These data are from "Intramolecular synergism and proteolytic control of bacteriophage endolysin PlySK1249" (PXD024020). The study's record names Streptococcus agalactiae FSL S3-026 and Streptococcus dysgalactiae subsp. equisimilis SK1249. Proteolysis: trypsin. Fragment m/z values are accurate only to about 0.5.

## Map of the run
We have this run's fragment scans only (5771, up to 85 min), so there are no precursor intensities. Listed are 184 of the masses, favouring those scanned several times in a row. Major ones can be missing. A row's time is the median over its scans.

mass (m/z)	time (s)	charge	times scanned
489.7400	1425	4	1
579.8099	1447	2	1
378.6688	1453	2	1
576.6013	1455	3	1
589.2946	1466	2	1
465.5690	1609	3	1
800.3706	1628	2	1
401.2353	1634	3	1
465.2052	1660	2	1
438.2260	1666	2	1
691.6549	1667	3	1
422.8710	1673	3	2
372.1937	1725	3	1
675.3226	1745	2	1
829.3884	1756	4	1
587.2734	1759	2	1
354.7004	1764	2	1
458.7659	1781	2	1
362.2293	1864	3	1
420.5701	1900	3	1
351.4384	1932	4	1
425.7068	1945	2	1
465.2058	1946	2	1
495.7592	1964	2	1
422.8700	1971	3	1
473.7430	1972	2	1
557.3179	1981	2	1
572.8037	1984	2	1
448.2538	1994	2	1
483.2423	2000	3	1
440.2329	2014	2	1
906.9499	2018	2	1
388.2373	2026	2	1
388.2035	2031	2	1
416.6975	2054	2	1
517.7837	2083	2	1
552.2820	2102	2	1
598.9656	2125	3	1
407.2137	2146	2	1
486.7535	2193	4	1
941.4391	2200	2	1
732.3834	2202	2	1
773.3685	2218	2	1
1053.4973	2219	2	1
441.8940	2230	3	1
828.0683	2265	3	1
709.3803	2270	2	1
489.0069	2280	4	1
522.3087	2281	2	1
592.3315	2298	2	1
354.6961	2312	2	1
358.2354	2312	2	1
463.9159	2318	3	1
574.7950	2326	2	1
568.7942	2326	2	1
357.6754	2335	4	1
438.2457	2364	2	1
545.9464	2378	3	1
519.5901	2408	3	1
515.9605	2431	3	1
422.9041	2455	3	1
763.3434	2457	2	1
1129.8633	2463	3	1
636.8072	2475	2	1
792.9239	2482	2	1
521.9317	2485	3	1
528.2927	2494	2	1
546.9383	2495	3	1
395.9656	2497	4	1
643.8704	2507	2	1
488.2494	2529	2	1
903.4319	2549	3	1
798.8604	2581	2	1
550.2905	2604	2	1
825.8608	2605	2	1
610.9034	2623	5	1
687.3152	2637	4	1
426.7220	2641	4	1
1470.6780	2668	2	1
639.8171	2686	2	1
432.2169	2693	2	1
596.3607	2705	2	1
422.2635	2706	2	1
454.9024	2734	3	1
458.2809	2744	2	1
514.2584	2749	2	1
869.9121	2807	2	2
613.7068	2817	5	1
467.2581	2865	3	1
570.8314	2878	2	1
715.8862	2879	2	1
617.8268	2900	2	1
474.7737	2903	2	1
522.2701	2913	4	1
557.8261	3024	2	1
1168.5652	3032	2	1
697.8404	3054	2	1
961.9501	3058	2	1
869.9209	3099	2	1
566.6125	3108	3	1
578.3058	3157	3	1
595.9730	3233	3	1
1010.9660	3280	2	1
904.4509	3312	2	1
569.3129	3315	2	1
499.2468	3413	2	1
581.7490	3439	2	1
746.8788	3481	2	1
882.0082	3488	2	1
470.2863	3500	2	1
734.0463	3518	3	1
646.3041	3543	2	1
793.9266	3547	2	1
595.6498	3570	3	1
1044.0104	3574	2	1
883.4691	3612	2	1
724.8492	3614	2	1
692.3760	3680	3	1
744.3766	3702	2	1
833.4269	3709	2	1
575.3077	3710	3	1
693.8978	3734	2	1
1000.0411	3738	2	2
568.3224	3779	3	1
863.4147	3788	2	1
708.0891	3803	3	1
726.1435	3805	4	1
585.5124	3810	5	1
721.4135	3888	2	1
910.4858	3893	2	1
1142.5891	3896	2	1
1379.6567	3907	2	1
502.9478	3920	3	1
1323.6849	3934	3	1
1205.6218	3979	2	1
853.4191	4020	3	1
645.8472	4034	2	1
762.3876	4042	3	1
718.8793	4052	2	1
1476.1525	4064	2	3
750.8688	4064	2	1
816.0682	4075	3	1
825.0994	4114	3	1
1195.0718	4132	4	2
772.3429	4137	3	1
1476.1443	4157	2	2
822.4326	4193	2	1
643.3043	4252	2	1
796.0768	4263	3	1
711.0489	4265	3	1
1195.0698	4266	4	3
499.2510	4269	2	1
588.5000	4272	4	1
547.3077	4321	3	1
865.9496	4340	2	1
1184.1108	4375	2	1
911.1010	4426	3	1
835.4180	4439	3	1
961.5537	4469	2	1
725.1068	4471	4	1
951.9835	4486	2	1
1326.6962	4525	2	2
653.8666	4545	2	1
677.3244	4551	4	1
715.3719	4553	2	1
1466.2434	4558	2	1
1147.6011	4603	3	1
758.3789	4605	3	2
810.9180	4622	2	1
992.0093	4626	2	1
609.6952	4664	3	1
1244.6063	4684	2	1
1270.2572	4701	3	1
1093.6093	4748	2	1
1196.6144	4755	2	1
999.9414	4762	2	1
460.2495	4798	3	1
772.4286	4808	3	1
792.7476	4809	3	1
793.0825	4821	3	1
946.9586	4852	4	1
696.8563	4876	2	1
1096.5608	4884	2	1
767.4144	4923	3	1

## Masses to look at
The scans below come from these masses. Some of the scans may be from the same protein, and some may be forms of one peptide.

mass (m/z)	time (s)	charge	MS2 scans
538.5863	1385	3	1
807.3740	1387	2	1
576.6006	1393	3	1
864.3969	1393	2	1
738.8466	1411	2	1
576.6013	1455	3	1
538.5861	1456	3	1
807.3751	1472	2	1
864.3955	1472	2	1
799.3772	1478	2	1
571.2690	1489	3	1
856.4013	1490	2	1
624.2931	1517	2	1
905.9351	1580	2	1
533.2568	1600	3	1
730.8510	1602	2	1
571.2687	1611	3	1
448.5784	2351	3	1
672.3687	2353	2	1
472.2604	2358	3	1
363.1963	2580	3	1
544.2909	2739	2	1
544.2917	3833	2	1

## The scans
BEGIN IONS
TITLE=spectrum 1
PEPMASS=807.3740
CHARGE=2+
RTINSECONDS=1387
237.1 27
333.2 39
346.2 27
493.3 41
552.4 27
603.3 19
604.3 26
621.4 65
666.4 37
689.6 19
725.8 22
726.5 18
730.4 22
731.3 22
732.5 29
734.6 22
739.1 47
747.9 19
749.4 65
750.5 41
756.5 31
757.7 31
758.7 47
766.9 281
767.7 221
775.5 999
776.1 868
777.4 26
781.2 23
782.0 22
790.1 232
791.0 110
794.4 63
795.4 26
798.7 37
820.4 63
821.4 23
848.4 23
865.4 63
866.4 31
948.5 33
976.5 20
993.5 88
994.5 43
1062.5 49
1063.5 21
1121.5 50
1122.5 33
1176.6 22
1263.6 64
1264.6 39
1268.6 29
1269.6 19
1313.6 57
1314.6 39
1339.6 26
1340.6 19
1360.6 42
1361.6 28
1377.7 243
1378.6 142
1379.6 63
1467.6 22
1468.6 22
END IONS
Candidate sequences:
* HVNSNNQAQQM(ox)AQK, probability 99%
From: Protein B (P09879)
Assigned peaks:
237.1 b2
333.2 b3-H2O
346.2 y3
493.3 y4
603.3 y5-H2O
604.3 y5-NH3
621.4 y5
666.4 b6
749.4 y6
750.5 y6 isotope
777.4 b7-NH3
794.4 b7
795.4 b7 isotope
820.4 y7
821.4 y7 isotope
848.4 b8-NH3
865.4 b8
866.4 b8 isotope
948.5 y8
976.5 b9-NH3
993.5 b9
994.5 b9 isotope
1062.5 y9
1063.5 y9 isotope
1121.5 b10
1122.5 b10 isotope
1176.6 y10
1263.6 y11
1264.6 y11 isotope
1268.6 b11
1269.6 b11 isotope
1339.6 b12
1340.6 b12 isotope
1360.6 y12-NH3
1361.6 y12-NH3 isotope
1377.7 y12
1378.6 y12 isotope
1467.6 b13
1468.6 b13 isotope

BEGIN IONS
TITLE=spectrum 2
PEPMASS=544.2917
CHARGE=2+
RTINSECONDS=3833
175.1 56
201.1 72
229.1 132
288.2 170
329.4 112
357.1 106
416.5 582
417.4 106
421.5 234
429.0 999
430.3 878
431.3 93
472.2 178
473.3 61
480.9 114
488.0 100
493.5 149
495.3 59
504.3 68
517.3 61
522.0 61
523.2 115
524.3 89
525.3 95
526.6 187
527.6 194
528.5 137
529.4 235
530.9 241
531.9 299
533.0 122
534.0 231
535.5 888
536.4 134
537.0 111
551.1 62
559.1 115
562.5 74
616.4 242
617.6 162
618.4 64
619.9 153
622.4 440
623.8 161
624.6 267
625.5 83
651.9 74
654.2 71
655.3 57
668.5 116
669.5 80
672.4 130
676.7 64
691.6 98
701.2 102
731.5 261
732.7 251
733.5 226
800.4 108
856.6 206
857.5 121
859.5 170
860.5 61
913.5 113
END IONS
Candidate sequences:
* LDQDSIQLR, probability 99%
From: Protein B (P09879)
Assigned peaks:
175.1 y1
201.1 a2
229.1 b2
288.2 y2
357.1 b3
416.5 y3
417.4 y3 isotope
430.3 y7++
472.2 b4
473.3 b4 isotope
488.0 y8++
529.4 y4
535.5 precursor-H2O++
616.4 y5
672.4 b6
731.5 y6
800.4 b7
859.5 y7
860.5 y7 isotope
913.5 b8

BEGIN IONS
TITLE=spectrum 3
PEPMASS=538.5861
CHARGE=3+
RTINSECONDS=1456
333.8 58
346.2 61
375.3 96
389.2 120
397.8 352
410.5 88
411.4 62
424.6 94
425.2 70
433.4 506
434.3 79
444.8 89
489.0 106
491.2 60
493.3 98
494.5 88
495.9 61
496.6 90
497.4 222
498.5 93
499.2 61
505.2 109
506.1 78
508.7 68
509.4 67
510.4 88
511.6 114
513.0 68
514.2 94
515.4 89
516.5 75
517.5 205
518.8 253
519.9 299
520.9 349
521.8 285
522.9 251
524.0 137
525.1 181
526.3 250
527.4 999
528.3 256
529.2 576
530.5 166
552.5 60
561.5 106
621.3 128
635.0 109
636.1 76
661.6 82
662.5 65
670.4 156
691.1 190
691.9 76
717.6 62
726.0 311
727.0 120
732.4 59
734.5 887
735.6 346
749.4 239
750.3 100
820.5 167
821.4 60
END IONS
The same neutral mass as scan 1, at another charge. Shared peaks include scan 1's y3, y4, y5, y6 and y7.
Candidate sequences:
* HVNSNNQAQQM(ox)AQK, probability 99%
From: Protein B (P09879)
Assigned peaks:
333.8 b6++
346.2 y3
397.8 b7++
433.4 b8++
493.3 y4
497.4 b9++
561.5 b10++
621.3 y5
635.0 b11++
670.4 b12++
732.4 y6-NH3
734.5 b13++
749.4 y6
750.3 y6 isotope
820.5 y7
821.4 y7 isotope

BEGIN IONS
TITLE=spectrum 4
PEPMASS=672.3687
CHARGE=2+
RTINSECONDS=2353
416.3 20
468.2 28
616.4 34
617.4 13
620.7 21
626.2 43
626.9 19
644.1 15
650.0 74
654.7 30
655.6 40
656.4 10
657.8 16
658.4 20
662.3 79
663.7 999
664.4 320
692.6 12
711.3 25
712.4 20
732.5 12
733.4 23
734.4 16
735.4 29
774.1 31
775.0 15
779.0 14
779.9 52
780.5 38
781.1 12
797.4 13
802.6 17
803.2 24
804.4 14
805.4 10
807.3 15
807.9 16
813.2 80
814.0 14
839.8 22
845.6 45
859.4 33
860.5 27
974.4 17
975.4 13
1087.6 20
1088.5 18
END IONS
Candidate sequences:
* QKLDQDSIQLR, probability 80%
From: Protein B (P09879), if the peptide is right
Assigned peaks:
468.2 b4-NH3
616.4 y5
617.4 y5 isotope
663.7 precursor-H2O++
711.3 b6-NH3
859.4 y7

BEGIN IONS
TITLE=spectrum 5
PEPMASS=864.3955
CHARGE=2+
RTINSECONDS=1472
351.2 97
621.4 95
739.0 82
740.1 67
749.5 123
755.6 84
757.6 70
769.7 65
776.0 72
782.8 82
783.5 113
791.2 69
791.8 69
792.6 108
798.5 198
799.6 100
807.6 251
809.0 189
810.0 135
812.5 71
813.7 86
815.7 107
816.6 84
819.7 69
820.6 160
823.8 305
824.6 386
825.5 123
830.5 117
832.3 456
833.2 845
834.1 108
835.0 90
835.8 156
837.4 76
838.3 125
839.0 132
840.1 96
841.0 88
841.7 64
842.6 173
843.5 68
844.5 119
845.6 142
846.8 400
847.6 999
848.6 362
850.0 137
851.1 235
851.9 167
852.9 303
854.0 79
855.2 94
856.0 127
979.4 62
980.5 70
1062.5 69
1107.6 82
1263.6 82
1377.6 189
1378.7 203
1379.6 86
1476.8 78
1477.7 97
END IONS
Against scan 3, the neutral mass is about 114.04 Da heavier. Recurring here: that scan's y5, y6 and y7.
Candidate sequences:
* NHVNSNNQAQQM(ox)AQK, probability 90%
From: Protein B (P09879)
Assigned peaks:
351.2 b3
621.4 y5
739.0 y13++
749.5 y6
807.6 y14++
820.6 y7
979.4 b9
1062.5 y9
1107.6 b10
1263.6 y11
1377.6 y12
1378.7 y12 isotope
1476.8 y13

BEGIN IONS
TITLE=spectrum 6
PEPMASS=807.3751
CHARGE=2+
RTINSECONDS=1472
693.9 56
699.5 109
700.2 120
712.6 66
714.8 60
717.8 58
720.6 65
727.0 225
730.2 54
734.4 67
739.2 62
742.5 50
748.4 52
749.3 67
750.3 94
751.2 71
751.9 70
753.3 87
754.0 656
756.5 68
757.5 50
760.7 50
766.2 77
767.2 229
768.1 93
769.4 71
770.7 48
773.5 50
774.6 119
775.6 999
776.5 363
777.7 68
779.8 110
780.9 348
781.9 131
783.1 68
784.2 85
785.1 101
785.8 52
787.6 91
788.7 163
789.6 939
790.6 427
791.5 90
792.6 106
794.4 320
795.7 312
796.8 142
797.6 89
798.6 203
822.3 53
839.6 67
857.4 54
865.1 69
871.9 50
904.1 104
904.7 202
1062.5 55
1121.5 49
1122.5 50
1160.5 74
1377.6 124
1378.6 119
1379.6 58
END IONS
The same precursor as scan 1. The peaks in common include scan 1's b7, b10, y6, y9 and y12.
Candidate sequences:
* HVNSNNQAQQM(ox)AQK, probability 65%
From: Protein B (P09879), if the peptide is right
Assigned peaks:
749.3 y6
794.4 b7
798.6 precursor-H2O++
1062.5 y9
1121.5 b10
1377.6 y12
1378.6 y12 isotope

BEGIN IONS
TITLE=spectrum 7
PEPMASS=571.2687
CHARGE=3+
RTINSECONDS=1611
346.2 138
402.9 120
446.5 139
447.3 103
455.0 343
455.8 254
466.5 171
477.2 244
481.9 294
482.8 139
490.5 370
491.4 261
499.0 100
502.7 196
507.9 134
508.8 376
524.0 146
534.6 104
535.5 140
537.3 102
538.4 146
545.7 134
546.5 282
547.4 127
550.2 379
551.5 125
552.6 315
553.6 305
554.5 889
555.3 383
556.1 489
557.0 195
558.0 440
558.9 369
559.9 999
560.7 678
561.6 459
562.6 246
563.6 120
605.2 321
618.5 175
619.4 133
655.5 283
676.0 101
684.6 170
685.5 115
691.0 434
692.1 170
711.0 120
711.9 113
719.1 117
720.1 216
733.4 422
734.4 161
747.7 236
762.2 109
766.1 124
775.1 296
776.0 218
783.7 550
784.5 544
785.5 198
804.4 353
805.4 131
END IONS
Compared with scan 5, the neutral mass is about 15.99 Da lighter. Moved by the same mass: that scan's y5 to 605.2, y6 to 733.4, y7 to 804.4.
Candidate sequences:
* NHVNSNNQAQQMAQK, probability 99%
From: Protein B (P09879)
Assigned peaks:
346.2 y3
402.9 y7++
455.0 b8++
477.2 y4
490.5 b9++
524.0 y9++
554.5 b10++
605.2 y5
618.5 b11++
733.4 y6
734.4 y6 isotope
783.7 b14++
804.4 y7
805.4 y7 isotope

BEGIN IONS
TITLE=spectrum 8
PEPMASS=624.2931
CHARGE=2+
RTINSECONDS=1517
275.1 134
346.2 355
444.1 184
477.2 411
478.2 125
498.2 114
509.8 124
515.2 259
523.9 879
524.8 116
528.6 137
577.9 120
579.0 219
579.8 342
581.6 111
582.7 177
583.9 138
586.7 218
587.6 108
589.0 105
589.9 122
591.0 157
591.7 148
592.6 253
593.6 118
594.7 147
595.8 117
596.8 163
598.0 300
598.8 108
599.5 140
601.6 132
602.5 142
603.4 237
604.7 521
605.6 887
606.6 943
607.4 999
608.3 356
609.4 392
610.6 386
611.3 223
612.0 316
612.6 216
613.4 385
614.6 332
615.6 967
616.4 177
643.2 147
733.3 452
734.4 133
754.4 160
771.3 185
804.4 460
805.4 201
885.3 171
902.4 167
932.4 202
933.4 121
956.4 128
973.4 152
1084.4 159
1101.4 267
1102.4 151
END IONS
Against scan 7, the neutral mass is about 464.21 Da lighter. Recurring here: scan 7's y3, y4, y6, y7 and y9++.
Candidate sequences:
* SNNQAQQMAQK, probability 99%
From: Protein B (P09879)
Assigned peaks:
275.1 y2
346.2 y3
444.1 b4
477.2 y4
478.2 y4 isotope
498.2 b5-NH3
515.2 b5
523.9 y9++
615.6 precursor-H2O++
643.2 b6
733.3 y6
734.4 y6 isotope
771.3 b7
804.4 y7
805.4 y7 isotope
885.3 b8-NH3
902.4 b8
932.4 y8
933.4 y8 isotope
956.4 b9-NH3
973.4 b9
1084.4 b10-NH3
1101.4 b10
1102.4 b10 isotope

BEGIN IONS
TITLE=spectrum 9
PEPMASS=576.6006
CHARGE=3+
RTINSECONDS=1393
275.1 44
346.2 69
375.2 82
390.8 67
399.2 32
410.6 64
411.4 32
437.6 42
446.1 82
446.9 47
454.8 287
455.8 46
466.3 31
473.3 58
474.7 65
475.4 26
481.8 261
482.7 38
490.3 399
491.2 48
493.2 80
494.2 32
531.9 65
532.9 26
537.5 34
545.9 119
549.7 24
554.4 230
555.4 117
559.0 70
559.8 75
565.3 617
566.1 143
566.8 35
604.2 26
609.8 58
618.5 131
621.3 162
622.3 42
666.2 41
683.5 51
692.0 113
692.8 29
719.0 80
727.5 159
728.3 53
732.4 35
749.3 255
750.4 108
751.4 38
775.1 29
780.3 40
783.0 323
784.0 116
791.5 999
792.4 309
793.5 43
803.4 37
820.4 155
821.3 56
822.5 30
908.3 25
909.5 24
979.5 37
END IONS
Same neutral mass as scan 5, at another charge. Recurring here: scan 5's b9, y5, y6 and y7.
Candidate sequences:
* NHVNSNNQAQQM(ox)AQK, probability 99%
From: Protein B (P09879)
Assigned peaks:
275.1 y2
346.2 y3
375.2 y6++
390.8 b7++
410.6 y7++
446.1 b8-NH3++ or b8-H2O++
454.8 b8++
490.3 b9++
493.2 y4
494.2 y4 isotope
531.9 y9++
554.4 b10++
618.5 b11++
621.3 y5
622.3 y5 isotope
666.2 b6
692.0 b12++
727.5 b13++
749.3 y6
750.4 y6 isotope
780.3 b7
791.5 b14++
820.4 y7
821.3 y7 isotope
908.3 b8
979.5 b9

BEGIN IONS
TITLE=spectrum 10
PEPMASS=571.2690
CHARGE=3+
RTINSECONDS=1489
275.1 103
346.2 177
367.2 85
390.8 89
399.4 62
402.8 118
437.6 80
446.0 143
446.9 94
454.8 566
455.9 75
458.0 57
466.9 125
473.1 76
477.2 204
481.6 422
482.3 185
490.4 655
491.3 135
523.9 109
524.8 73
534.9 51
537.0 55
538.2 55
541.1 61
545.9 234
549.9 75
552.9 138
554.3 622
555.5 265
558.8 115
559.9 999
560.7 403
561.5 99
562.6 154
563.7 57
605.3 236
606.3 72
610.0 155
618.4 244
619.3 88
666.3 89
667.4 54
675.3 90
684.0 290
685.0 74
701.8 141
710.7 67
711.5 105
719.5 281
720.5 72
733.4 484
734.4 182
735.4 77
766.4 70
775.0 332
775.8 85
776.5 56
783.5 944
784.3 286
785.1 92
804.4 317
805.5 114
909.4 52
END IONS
Same precursor as scan 7, but 2 min earlier. The peaks in common include that scan's b14++, y3, y4, y5, y6, y7, y7++ and y9++.
Candidate sequences:
* NHVNSNNQAQQMAQK, probability 99%
From: Protein B (P09879)
Assigned peaks:
275.1 y2
346.2 y3
367.2 y6++
390.8 b7++
402.8 y7++
454.8 b8++
466.9 y8++
477.2 y4
490.4 b9++
523.9 y9++
554.3 b10++
605.3 y5
606.3 y5 isotope
618.4 b11++
666.3 b6
684.0 b12++
719.5 b13++
733.4 y6
734.4 y6 isotope
783.5 b14++
804.4 y7
805.5 y7 isotope

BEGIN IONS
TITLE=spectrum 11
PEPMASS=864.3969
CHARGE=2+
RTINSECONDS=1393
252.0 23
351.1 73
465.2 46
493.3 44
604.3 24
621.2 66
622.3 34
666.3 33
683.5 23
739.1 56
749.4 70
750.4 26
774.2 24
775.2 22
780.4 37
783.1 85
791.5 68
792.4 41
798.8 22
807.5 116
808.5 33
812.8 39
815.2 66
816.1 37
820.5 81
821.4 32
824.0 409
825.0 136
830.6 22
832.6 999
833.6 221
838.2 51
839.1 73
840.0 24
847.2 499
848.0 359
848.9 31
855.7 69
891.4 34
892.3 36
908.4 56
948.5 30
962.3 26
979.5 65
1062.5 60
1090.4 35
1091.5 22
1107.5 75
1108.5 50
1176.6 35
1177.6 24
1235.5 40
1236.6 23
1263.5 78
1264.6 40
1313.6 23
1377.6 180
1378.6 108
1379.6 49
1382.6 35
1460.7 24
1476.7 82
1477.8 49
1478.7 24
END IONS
The same neutral mass as scan 9, in a different charge state and at about the same time. The peaks in common include that scan's b6, b7, b8, b9, y4, y5, y6 and y7.
Candidate sequences:
* NHVNSNNQAQQM(ox)AQK, probability 99%
From: Protein B (P09879)
Assigned peaks:
252.0 b2
351.1 b3
465.2 b4
493.3 y4
604.3 y5-NH3
621.2 y5
622.3 y5 isotope
666.3 b6
749.4 y6
750.4 y6 isotope
780.4 b7
807.5 y14++
820.5 y7
821.4 y7 isotope
891.4 b8-NH3
908.4 b8
948.5 y8
962.3 b9-NH3
979.5 b9
1062.5 y9
1090.4 b10-NH3
1091.5 b10-NH3 isotope
1107.5 b10
1108.5 b10 isotope
1176.6 y10
1177.6 y10 isotope
1235.5 b11
1236.6 b11 isotope
1263.5 y11
1264.6 y11 isotope
1377.6 y12
1378.6 y12 isotope
1382.6 b12
1476.7 y13
1477.8 y13 isotope

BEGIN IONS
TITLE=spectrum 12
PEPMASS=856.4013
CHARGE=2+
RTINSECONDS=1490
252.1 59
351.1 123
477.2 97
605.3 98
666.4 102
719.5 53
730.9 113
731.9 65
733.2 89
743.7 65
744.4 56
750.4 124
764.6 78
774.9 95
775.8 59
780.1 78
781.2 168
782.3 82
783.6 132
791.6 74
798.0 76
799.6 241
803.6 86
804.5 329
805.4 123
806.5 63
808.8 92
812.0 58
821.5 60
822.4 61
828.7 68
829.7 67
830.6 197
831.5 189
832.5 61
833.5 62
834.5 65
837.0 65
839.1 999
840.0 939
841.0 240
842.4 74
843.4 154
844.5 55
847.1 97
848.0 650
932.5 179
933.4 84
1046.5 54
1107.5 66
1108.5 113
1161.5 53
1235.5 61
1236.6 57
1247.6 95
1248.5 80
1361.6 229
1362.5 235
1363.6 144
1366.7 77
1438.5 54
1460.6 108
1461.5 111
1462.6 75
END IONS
Same neutral mass as scan 10, in a different charge state and at about the same time. Recurring here: scan 10's b6, b14++, y4, y5, y6 and y7.
Candidate sequences:
* NHVNSNNQAQQMAQK, probability 99%
From: Protein B (P09879)
Assigned peaks:
252.1 b2
351.1 b3
477.2 y4
605.3 y5
666.4 b6
730.9 y13++
733.2 y6
783.6 b14++
799.6 y14++
804.5 y7
805.4 y7 isotope
932.5 y8
933.4 y8 isotope
1046.5 y9
1107.5 b10
1235.5 b11
1236.6 b11 isotope
1247.6 y11
1248.5 y11 isotope
1361.6 y12
1362.5 y12 isotope
1366.7 b12
1460.6 y13
1461.5 y13 isotope

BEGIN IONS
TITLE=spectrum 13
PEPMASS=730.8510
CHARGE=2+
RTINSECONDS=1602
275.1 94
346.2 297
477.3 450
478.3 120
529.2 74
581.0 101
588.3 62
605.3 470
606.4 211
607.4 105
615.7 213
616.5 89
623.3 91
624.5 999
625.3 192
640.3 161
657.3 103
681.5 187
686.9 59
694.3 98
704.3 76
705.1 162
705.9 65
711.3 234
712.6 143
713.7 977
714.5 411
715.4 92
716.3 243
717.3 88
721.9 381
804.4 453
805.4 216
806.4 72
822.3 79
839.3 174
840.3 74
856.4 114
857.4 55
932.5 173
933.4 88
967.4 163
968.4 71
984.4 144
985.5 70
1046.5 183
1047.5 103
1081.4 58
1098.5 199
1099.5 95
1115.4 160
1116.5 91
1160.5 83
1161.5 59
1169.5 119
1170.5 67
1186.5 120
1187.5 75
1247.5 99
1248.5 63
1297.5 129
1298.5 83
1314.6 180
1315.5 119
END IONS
Against scan 8, this peptide measures about 213.12 Da heavier. The peaks in common include that scan's y2, y3, y4, y7 and y8. Shifted by that mass: scan 8's b4 to 657.3 (b6 here), b6 to 856.4 (b8 here), b7 to 984.4 (b9 here), b8 to 1115.4 (b10 here), b9 to 1186.5 (b11 here).
Candidate sequences:
* VNSNNQAQQMAQK, probability 99%
From: Protein B (P09879)
Assigned peaks:
275.1 y2
346.2 y3
477.3 y4
478.3 y4 isotope
529.2 b5
581.0 y10++
588.3 y5-NH3
605.3 y5
606.4 y5 isotope
624.5 y11++
640.3 b6-NH3
657.3 b6
681.5 y12++
711.3 b7-NH3
716.3 y6-NH3
717.3 y6-NH3 isotope
721.9 precursor-H2O++
804.4 y7
805.4 y7 isotope
839.3 b8-NH3
840.3 b8-NH3 isotope
856.4 b8
857.4 b8 isotope
932.5 y8
933.4 y8 isotope
967.4 b9-NH3
968.4 b9-NH3 isotope
984.4 b9
985.5 b9 isotope
1046.5 y9
1047.5 y9 isotope
1098.5 b10-NH3
1099.5 b10-NH3 isotope
1115.4 b10
1116.5 b10 isotope
1160.5 y10
1161.5 y10 isotope
1169.5 b11-NH3
1170.5 b11-NH3 isotope
1186.5 b11
1187.5 b11 isotope
1247.5 y11
1248.5 y11 isotope
1297.5 b12-NH3
1298.5 b12-NH3 isotope
1314.6 b12
1315.5 b12 isotope

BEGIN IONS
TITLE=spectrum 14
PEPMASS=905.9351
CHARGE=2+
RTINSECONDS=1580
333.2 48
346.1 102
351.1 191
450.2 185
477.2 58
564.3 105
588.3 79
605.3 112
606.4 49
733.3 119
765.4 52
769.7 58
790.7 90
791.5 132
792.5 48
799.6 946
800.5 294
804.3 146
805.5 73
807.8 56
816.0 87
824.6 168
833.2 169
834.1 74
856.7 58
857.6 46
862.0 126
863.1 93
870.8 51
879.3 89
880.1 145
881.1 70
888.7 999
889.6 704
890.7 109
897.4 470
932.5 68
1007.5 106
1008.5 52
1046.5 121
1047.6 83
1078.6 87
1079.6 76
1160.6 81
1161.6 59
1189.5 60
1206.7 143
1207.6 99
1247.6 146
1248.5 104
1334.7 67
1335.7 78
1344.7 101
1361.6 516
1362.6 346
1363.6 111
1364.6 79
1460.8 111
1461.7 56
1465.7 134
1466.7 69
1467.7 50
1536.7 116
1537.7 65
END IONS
Compared with scan 12, this peptide measures about 99.07 Da heavier. The peaks in common include scan 12's y6, y7, y8, y9, y11, y12, y13 and y14++. Moved by the same mass: that scan's b2 to 351.1 (b3 here), b3 to 450.2 (b4 here), b6 to 765.4 (b7 here), b10 to 1206.7 (b11 here), b11 to 1334.7 (b12 here).
Candidate sequences:
* VNHVNSNNQAQQMAQK, probability 99%
From: Protein B (P09879)
Assigned peaks:
333.2 b3-H2O
346.1 y3
351.1 b3
450.2 b4
477.2 y4
564.3 b5
588.3 y5-NH3
605.3 y5
606.4 y5 isotope
733.3 y6
765.4 b7
799.6 y14++
804.3 y7
805.5 y7 isotope
856.7 y15++
879.3 b8
932.5 y8
1007.5 b9
1008.5 b9 isotope
1046.5 y9
1047.6 y9 isotope
1078.6 b10
1079.6 b10 isotope
1160.6 y10
1161.6 y10 isotope
1189.5 b11-NH3
1206.7 b11
1207.6 b11 isotope
1247.6 y11
1248.5 y11 isotope
1334.7 b12
1344.7 y12-NH3
1361.6 y12
1362.6 y12 isotope
1460.8 y13
1461.7 y13 isotope
1465.7 b13
1466.7 b13 isotope
1536.7 b14
1537.7 b14 isotope

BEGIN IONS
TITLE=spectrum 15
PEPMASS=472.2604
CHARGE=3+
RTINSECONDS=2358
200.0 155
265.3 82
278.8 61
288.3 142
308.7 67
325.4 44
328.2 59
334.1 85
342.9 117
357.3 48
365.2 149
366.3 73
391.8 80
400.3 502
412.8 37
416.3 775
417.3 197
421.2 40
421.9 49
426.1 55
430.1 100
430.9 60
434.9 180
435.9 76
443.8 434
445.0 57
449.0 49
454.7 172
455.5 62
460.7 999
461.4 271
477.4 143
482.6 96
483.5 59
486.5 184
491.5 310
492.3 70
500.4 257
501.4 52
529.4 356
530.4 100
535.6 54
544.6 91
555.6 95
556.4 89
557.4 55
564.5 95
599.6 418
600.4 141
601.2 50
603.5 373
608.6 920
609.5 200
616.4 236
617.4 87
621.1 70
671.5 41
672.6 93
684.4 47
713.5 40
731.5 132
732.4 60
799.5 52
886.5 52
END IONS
Against scan 2, the neutral mass is about 327.19 Da heavier. Recurring here: that scan's y2, y3, y4, y5, y6 and y7++. Shifted by that mass: scan 2's b2 to 556.4 (b5 here), b3 to 684.4 (b6 here), b4 to 799.5 (b7 here).
Candidate sequences:
* AQKLDQDSIQLR, probability 99%
From: Protein B (P09879)
Assigned peaks:
200.0 b2
265.3 y4++
278.8 b5++
288.3 y2
308.7 y5++
328.2 b3
342.9 b6++
400.3 b7++
416.3 y3
417.3 y3 isotope
430.1 y7++
434.9 b8-H2O++
443.8 b8++
491.5 b9-H2O++
500.4 b9++
529.4 y4
530.4 y4 isotope
544.6 y9++
556.4 b5
564.5 b10++
608.6 y10++
616.4 y5
617.4 y5 isotope
672.6 y11++
684.4 b6
731.5 y6
732.4 y6 isotope
799.5 b7
886.5 b8

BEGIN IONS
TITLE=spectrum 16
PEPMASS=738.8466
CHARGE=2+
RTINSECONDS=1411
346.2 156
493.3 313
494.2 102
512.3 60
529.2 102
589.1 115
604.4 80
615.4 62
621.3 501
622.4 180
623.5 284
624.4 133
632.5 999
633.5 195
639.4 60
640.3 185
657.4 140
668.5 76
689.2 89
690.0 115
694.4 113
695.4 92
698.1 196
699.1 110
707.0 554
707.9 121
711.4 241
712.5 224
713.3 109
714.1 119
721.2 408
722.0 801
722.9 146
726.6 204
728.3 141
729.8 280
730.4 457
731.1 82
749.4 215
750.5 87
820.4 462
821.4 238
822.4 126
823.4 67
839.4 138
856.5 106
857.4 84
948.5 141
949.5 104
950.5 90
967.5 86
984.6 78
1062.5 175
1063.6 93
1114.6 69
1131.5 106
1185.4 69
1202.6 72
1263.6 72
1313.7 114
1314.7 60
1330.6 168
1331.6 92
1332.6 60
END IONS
Compared with scan 13, this peptide measures about 15.99 Da heavier. Recurring here: scan 13's b5, b6, b8, b9 and y3. Moved by the same mass: that scan's b10 to 1131.5, b11 to 1202.6, b12 to 1330.6, y4 to 493.3, y5 to 621.3.
Candidate sequences:
* VNSNNQAQQM(ox)AQK, probability 99%
From: Protein B (P09879)
Assigned peaks:
346.2 y3
493.3 y4
494.2 y4 isotope
512.3 b5-NH3
529.2 b5
589.1 y10++
621.3 y5
622.4 y5 isotope
632.5 y11++
639.4 b6-H2O
640.3 b6-NH3
657.4 b6
711.4 b7-NH3
728.3 b7
729.8 precursor-H2O++
749.4 y6
750.5 y6 isotope
820.4 y7
821.4 y7 isotope
839.4 b8-NH3
856.5 b8
948.5 y8
949.5 y8 isotope
967.5 b9-NH3
984.6 b9
1062.5 y9
1063.6 y9 isotope
1114.6 b10-NH3
1131.5 b10
1185.4 b11-NH3
1202.6 b11
1263.6 y11
1330.6 b12
1331.6 b12 isotope

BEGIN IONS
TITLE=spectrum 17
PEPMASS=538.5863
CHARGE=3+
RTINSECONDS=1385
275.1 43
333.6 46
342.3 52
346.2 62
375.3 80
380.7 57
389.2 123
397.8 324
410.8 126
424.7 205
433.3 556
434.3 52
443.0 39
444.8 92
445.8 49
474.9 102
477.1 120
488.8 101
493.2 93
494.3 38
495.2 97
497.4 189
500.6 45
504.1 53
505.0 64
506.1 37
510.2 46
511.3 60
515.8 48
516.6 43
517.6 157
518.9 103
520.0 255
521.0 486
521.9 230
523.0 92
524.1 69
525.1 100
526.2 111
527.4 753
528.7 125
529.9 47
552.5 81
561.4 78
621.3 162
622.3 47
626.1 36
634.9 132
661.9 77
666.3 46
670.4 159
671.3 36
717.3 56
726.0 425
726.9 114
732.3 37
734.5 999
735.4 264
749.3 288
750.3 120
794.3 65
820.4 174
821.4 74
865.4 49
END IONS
The same precursor as scan 3. Recurring here: that scan's b11++, b12++, b13++, y3, y4, y5, y6 and y7.
Candidate sequences:
* HVNSNNQAQQM(ox)AQK, probability 99%
From: Protein B (P09879)
Assigned peaks:
275.1 y2
346.2 y3
375.3 y6++
397.8 b7++
410.8 y7++
433.3 b8++
474.9 y8++
493.2 y4
494.3 y4 isotope
497.4 b9++
552.5 b10-H2O++ or b5
561.4 b10++
621.3 y5
622.3 y5 isotope
634.9 b11++
666.3 b6
670.4 b12++
732.3 y6-NH3
734.5 b13++
749.3 y6
750.3 y6 isotope
794.3 b7
820.4 y7
821.4 y7 isotope
865.4 b8

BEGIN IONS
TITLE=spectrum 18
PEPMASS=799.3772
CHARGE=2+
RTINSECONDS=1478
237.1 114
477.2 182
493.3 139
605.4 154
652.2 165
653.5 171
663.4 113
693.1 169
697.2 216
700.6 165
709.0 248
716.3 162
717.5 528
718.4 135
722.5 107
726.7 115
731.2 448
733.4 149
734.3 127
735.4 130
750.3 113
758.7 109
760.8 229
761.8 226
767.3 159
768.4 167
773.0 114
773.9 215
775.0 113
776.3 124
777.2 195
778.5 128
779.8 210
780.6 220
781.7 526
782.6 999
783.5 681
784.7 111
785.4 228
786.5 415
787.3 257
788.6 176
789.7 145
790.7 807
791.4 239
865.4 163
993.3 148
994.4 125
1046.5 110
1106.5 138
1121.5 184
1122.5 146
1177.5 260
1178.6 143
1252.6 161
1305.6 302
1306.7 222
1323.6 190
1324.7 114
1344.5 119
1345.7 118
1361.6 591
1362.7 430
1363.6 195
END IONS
Against scan 1, the neutral mass is about 15.99 Da lighter. Shared peaks include that scan's b2, b8, b9 and b10. Shifted by that mass: scan 1's b11 to 1252.6, b12 to 1323.6, y4 to 477.2, y5 to 605.4, y6 to 733.4.
Candidate sequences:
* HVNSNNQAQQMAQK, probability 99%
From: Protein B (P09879)
Assigned peaks:
237.1 b2
477.2 y4
605.4 y5
716.3 y6-NH3
731.2 y13++
733.4 y6
776.3 b7-H2O
777.2 b7-NH3
790.7 precursor-H2O++
865.4 b8
993.3 b9
1046.5 y9
1121.5 b10
1122.5 b10 isotope
1252.6 b11
1305.6 b12-H2O
1306.7 b12-H2O isotope
1323.6 b12
1324.7 b12 isotope
1361.6 y12
1362.7 y12 isotope

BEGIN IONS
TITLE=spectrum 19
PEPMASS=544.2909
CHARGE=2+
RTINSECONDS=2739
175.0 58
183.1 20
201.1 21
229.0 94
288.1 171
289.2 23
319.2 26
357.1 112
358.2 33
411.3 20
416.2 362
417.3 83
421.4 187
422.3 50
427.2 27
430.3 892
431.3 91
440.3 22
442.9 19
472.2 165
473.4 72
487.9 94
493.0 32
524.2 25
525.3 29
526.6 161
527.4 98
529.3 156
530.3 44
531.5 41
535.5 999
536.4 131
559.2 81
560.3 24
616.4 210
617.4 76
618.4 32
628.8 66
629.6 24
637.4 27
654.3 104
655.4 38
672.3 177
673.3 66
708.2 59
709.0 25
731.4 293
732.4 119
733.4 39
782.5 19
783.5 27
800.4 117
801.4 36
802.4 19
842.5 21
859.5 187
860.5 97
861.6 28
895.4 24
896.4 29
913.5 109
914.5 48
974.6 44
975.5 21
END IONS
The same precursor as scan 2, but 18 min earlier. Shared peaks include that scan's y2, y3, y4, y5, y6, y7, y7++ and y8++.
Candidate sequences:
* LDQDSIQLR, probability 99%
From: Protein B (P09879)
Assigned peaks:
175.0 y1
201.1 a2
229.0 b2
288.1 y2
357.1 b3
358.2 b3 isotope
416.2 y3
417.3 y3 isotope
421.4 y7-H2O++
430.3 y7++
472.2 b4
473.4 b4 isotope
487.9 y8++
529.3 y4
530.3 y4 isotope
535.5 precursor-H2O++
559.2 b5
560.3 b5 isotope
616.4 y5
617.4 y5 isotope
654.3 b6-H2O
672.3 b6
673.3 b6 isotope
731.4 y6
732.4 y6 isotope
782.5 b7-H2O
800.4 b7
801.4 b7 isotope
842.5 y7-NH3
859.5 y7
860.5 y7 isotope
895.4 b8-H2O
896.4 b8-NH3
913.5 b8
914.5 b8 isotope
974.6 y8
975.5 y8 isotope

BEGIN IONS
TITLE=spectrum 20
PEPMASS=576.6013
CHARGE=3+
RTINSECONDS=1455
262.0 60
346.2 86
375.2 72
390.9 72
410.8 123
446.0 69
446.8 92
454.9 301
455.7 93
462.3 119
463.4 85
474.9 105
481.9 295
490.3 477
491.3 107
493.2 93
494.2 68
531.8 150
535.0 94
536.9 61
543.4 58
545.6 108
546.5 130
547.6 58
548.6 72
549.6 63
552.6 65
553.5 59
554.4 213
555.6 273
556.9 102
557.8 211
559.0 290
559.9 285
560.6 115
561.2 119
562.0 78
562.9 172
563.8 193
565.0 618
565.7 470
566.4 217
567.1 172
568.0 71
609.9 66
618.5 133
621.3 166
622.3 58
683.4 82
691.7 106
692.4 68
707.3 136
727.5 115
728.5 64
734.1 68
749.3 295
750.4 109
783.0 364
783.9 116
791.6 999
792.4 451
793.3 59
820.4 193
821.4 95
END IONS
The same precursor as scan 9. Shared peaks include scan 9's y3, y4, y5, y6, y6++, y7, y7++ and y9++.
Candidate sequences:
* NHVNSNNQAQQM(ox)AQK, probability 99%
From: Protein B (P09879)
Assigned peaks:
346.2 y3
375.2 y6++
390.9 b7++
410.8 y7++
454.9 b8++
474.9 y8++
490.3 b9++
493.2 y4
531.8 y9++
554.4 b10++
618.5 b11++
621.3 y5
622.3 y5 isotope
727.5 b13++
749.3 y6
750.4 y6 isotope
791.6 b14++
820.4 y7
821.4 y7 isotope

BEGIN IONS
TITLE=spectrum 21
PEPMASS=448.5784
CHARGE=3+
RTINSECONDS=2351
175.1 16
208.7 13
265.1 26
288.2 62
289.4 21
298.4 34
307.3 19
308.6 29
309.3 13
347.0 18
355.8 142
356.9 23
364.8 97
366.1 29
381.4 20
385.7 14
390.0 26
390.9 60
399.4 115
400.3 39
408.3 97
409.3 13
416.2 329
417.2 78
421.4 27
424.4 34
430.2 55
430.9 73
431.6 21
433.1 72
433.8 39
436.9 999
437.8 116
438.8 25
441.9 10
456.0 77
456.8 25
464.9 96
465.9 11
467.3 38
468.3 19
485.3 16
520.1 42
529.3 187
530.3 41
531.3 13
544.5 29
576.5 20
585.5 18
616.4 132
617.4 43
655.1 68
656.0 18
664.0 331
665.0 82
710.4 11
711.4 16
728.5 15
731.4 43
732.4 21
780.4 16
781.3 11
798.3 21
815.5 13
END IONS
Against scan 15, the neutral mass is about 71.05 Da lighter. Recurring here: scan 15's y3, y4, y4++, y5, y5++, y6, y7++ and y9++. Shifted by that mass, divided by the ion's charge: scan 15's b7++ to 364.8 (b6++ here), b8++ to 408.3 (b7++ here), b9++ to 464.9 (b8++ here).
Candidate sequences:
* QKLDQDSIQLR, probability 90%
From: Protein B (P09879)
Assigned peaks:
265.1 y4++
288.2 y2
308.6 y5++
355.8 b6-H2O++
364.8 b6++
399.4 b7-H2O++
408.3 b7++
416.2 y3
417.2 y3 isotope
430.2 y7++
464.9 b8++
467.3 b4-H2O
529.3 y4
530.3 y4 isotope
544.5 y9++
616.4 y5
617.4 y5 isotope
731.4 y6
732.4 y6 isotope
798.3 b7-NH3

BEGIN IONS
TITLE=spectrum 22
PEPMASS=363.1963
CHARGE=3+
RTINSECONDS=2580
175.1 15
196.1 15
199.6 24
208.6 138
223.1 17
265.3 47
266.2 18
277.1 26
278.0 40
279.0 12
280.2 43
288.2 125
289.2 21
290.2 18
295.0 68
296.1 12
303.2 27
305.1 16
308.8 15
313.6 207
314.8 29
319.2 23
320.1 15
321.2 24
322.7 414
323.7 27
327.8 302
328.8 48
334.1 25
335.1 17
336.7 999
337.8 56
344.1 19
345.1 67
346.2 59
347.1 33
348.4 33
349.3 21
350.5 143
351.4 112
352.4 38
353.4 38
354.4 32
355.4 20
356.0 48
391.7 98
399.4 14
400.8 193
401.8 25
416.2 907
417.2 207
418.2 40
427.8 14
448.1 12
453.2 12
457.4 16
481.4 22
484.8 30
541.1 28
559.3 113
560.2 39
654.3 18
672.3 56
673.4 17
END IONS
The same neutral mass as scan 19, at another charge, but 3 min earlier. The peaks in common include that scan's b5, b6, y2 and y3.
Candidate sequences:
* LDQDSIQLR, probability 99%
From: Protein B (P09879)
Assigned peaks:
208.6 y3++
265.3 y4++
288.2 y2
327.8 b6-H2O++
336.7 b6++
391.7 b7-H2O++
400.8 b7++
416.2 y3
417.2 y3 isotope
559.3 b5
560.2 b5 isotope
672.3 b6
673.4 b6 isotope

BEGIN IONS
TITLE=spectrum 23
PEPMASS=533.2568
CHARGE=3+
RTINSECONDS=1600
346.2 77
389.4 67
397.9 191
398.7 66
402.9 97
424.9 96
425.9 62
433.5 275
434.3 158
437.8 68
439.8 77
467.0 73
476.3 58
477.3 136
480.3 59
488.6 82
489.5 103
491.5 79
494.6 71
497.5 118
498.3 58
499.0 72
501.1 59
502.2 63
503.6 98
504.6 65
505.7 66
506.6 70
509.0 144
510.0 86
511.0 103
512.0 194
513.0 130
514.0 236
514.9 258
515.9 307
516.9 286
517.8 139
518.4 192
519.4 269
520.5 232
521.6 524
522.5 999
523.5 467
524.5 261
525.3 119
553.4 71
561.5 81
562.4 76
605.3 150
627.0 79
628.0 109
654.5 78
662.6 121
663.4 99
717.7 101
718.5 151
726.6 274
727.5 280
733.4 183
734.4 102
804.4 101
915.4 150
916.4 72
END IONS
The same neutral mass as scan 18, in a different charge state, but 2 min later. The peaks in common include that scan's y4, y5 and y6.
Candidate sequences:
* HVNSNNQAQQMAQK, probability 99%
From: Protein B (P09879)
Assigned peaks:
346.2 y3
397.9 b7++
402.9 y7++
433.5 b8++
467.0 y8++
477.3 y4
497.5 b9++
561.5 b10++
605.3 y5
627.0 b11++
662.6 b12++
726.6 b13++
733.4 y6
734.4 y6 isotope
804.4 y7

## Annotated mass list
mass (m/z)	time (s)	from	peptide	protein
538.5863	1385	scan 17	HVNSNNQAQQM(ox)AQK	Protein B (P09879)
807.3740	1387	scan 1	HVNSNNQAQQM(ox)AQK	Protein B (P09879)
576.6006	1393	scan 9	NHVNSNNQAQQM(ox)AQK	Protein B (P09879)
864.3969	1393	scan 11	NHVNSNNQAQQM(ox)AQK	Protein B (P09879)
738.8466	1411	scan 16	VNSNNQAQQM(ox)AQK	Protein B (P09879)
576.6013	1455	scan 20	NHVNSNNQAQQM(ox)AQK	Protein B (P09879)
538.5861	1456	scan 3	HVNSNNQAQQM(ox)AQK	Protein B (P09879)
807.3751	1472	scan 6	HVNSNNQAQQM(ox)AQK (uncertain)	Protein B (P09879), if the peptide is right
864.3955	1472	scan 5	NHVNSNNQAQQM(ox)AQK	Protein B (P09879)
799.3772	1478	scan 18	HVNSNNQAQQMAQK	Protein B (P09879)
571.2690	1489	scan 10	NHVNSNNQAQQMAQK	Protein B (P09879)
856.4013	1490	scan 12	NHVNSNNQAQQMAQK	Protein B (P09879)
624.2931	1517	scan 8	SNNQAQQMAQK	Protein B (P09879)
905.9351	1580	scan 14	VNHVNSNNQAQQMAQK	Protein B (P09879)
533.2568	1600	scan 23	HVNSNNQAQQMAQK	Protein B (P09879)
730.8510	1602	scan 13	VNSNNQAQQMAQK	Protein B (P09879)
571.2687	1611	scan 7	NHVNSNNQAQQMAQK	Protein B (P09879)
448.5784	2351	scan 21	QKLDQDSIQLR	Protein B (P09879)
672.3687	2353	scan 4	QKLDQDSIQLR (uncertain)	Protein B (P09879), if the peptide is right
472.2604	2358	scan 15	AQKLDQDSIQLR	Protein B (P09879)
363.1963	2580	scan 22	LDQDSIQLR	Protein B (P09879)
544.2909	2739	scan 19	LDQDSIQLR	Protein B (P09879)
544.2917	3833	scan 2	LDQDSIQLR	Protein B (P09879)

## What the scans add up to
- Scans 1, 2, 3, 5, 7, 8, 9, 10, 11, 12, 13, 14, 15, 16, 17, 18, 19, 20, 21, 22 and 23: 8 peptides of Protein B (P09879). These scans cover residues 9-33 of its 226 residues. Scans 4 and 6 may belong here too.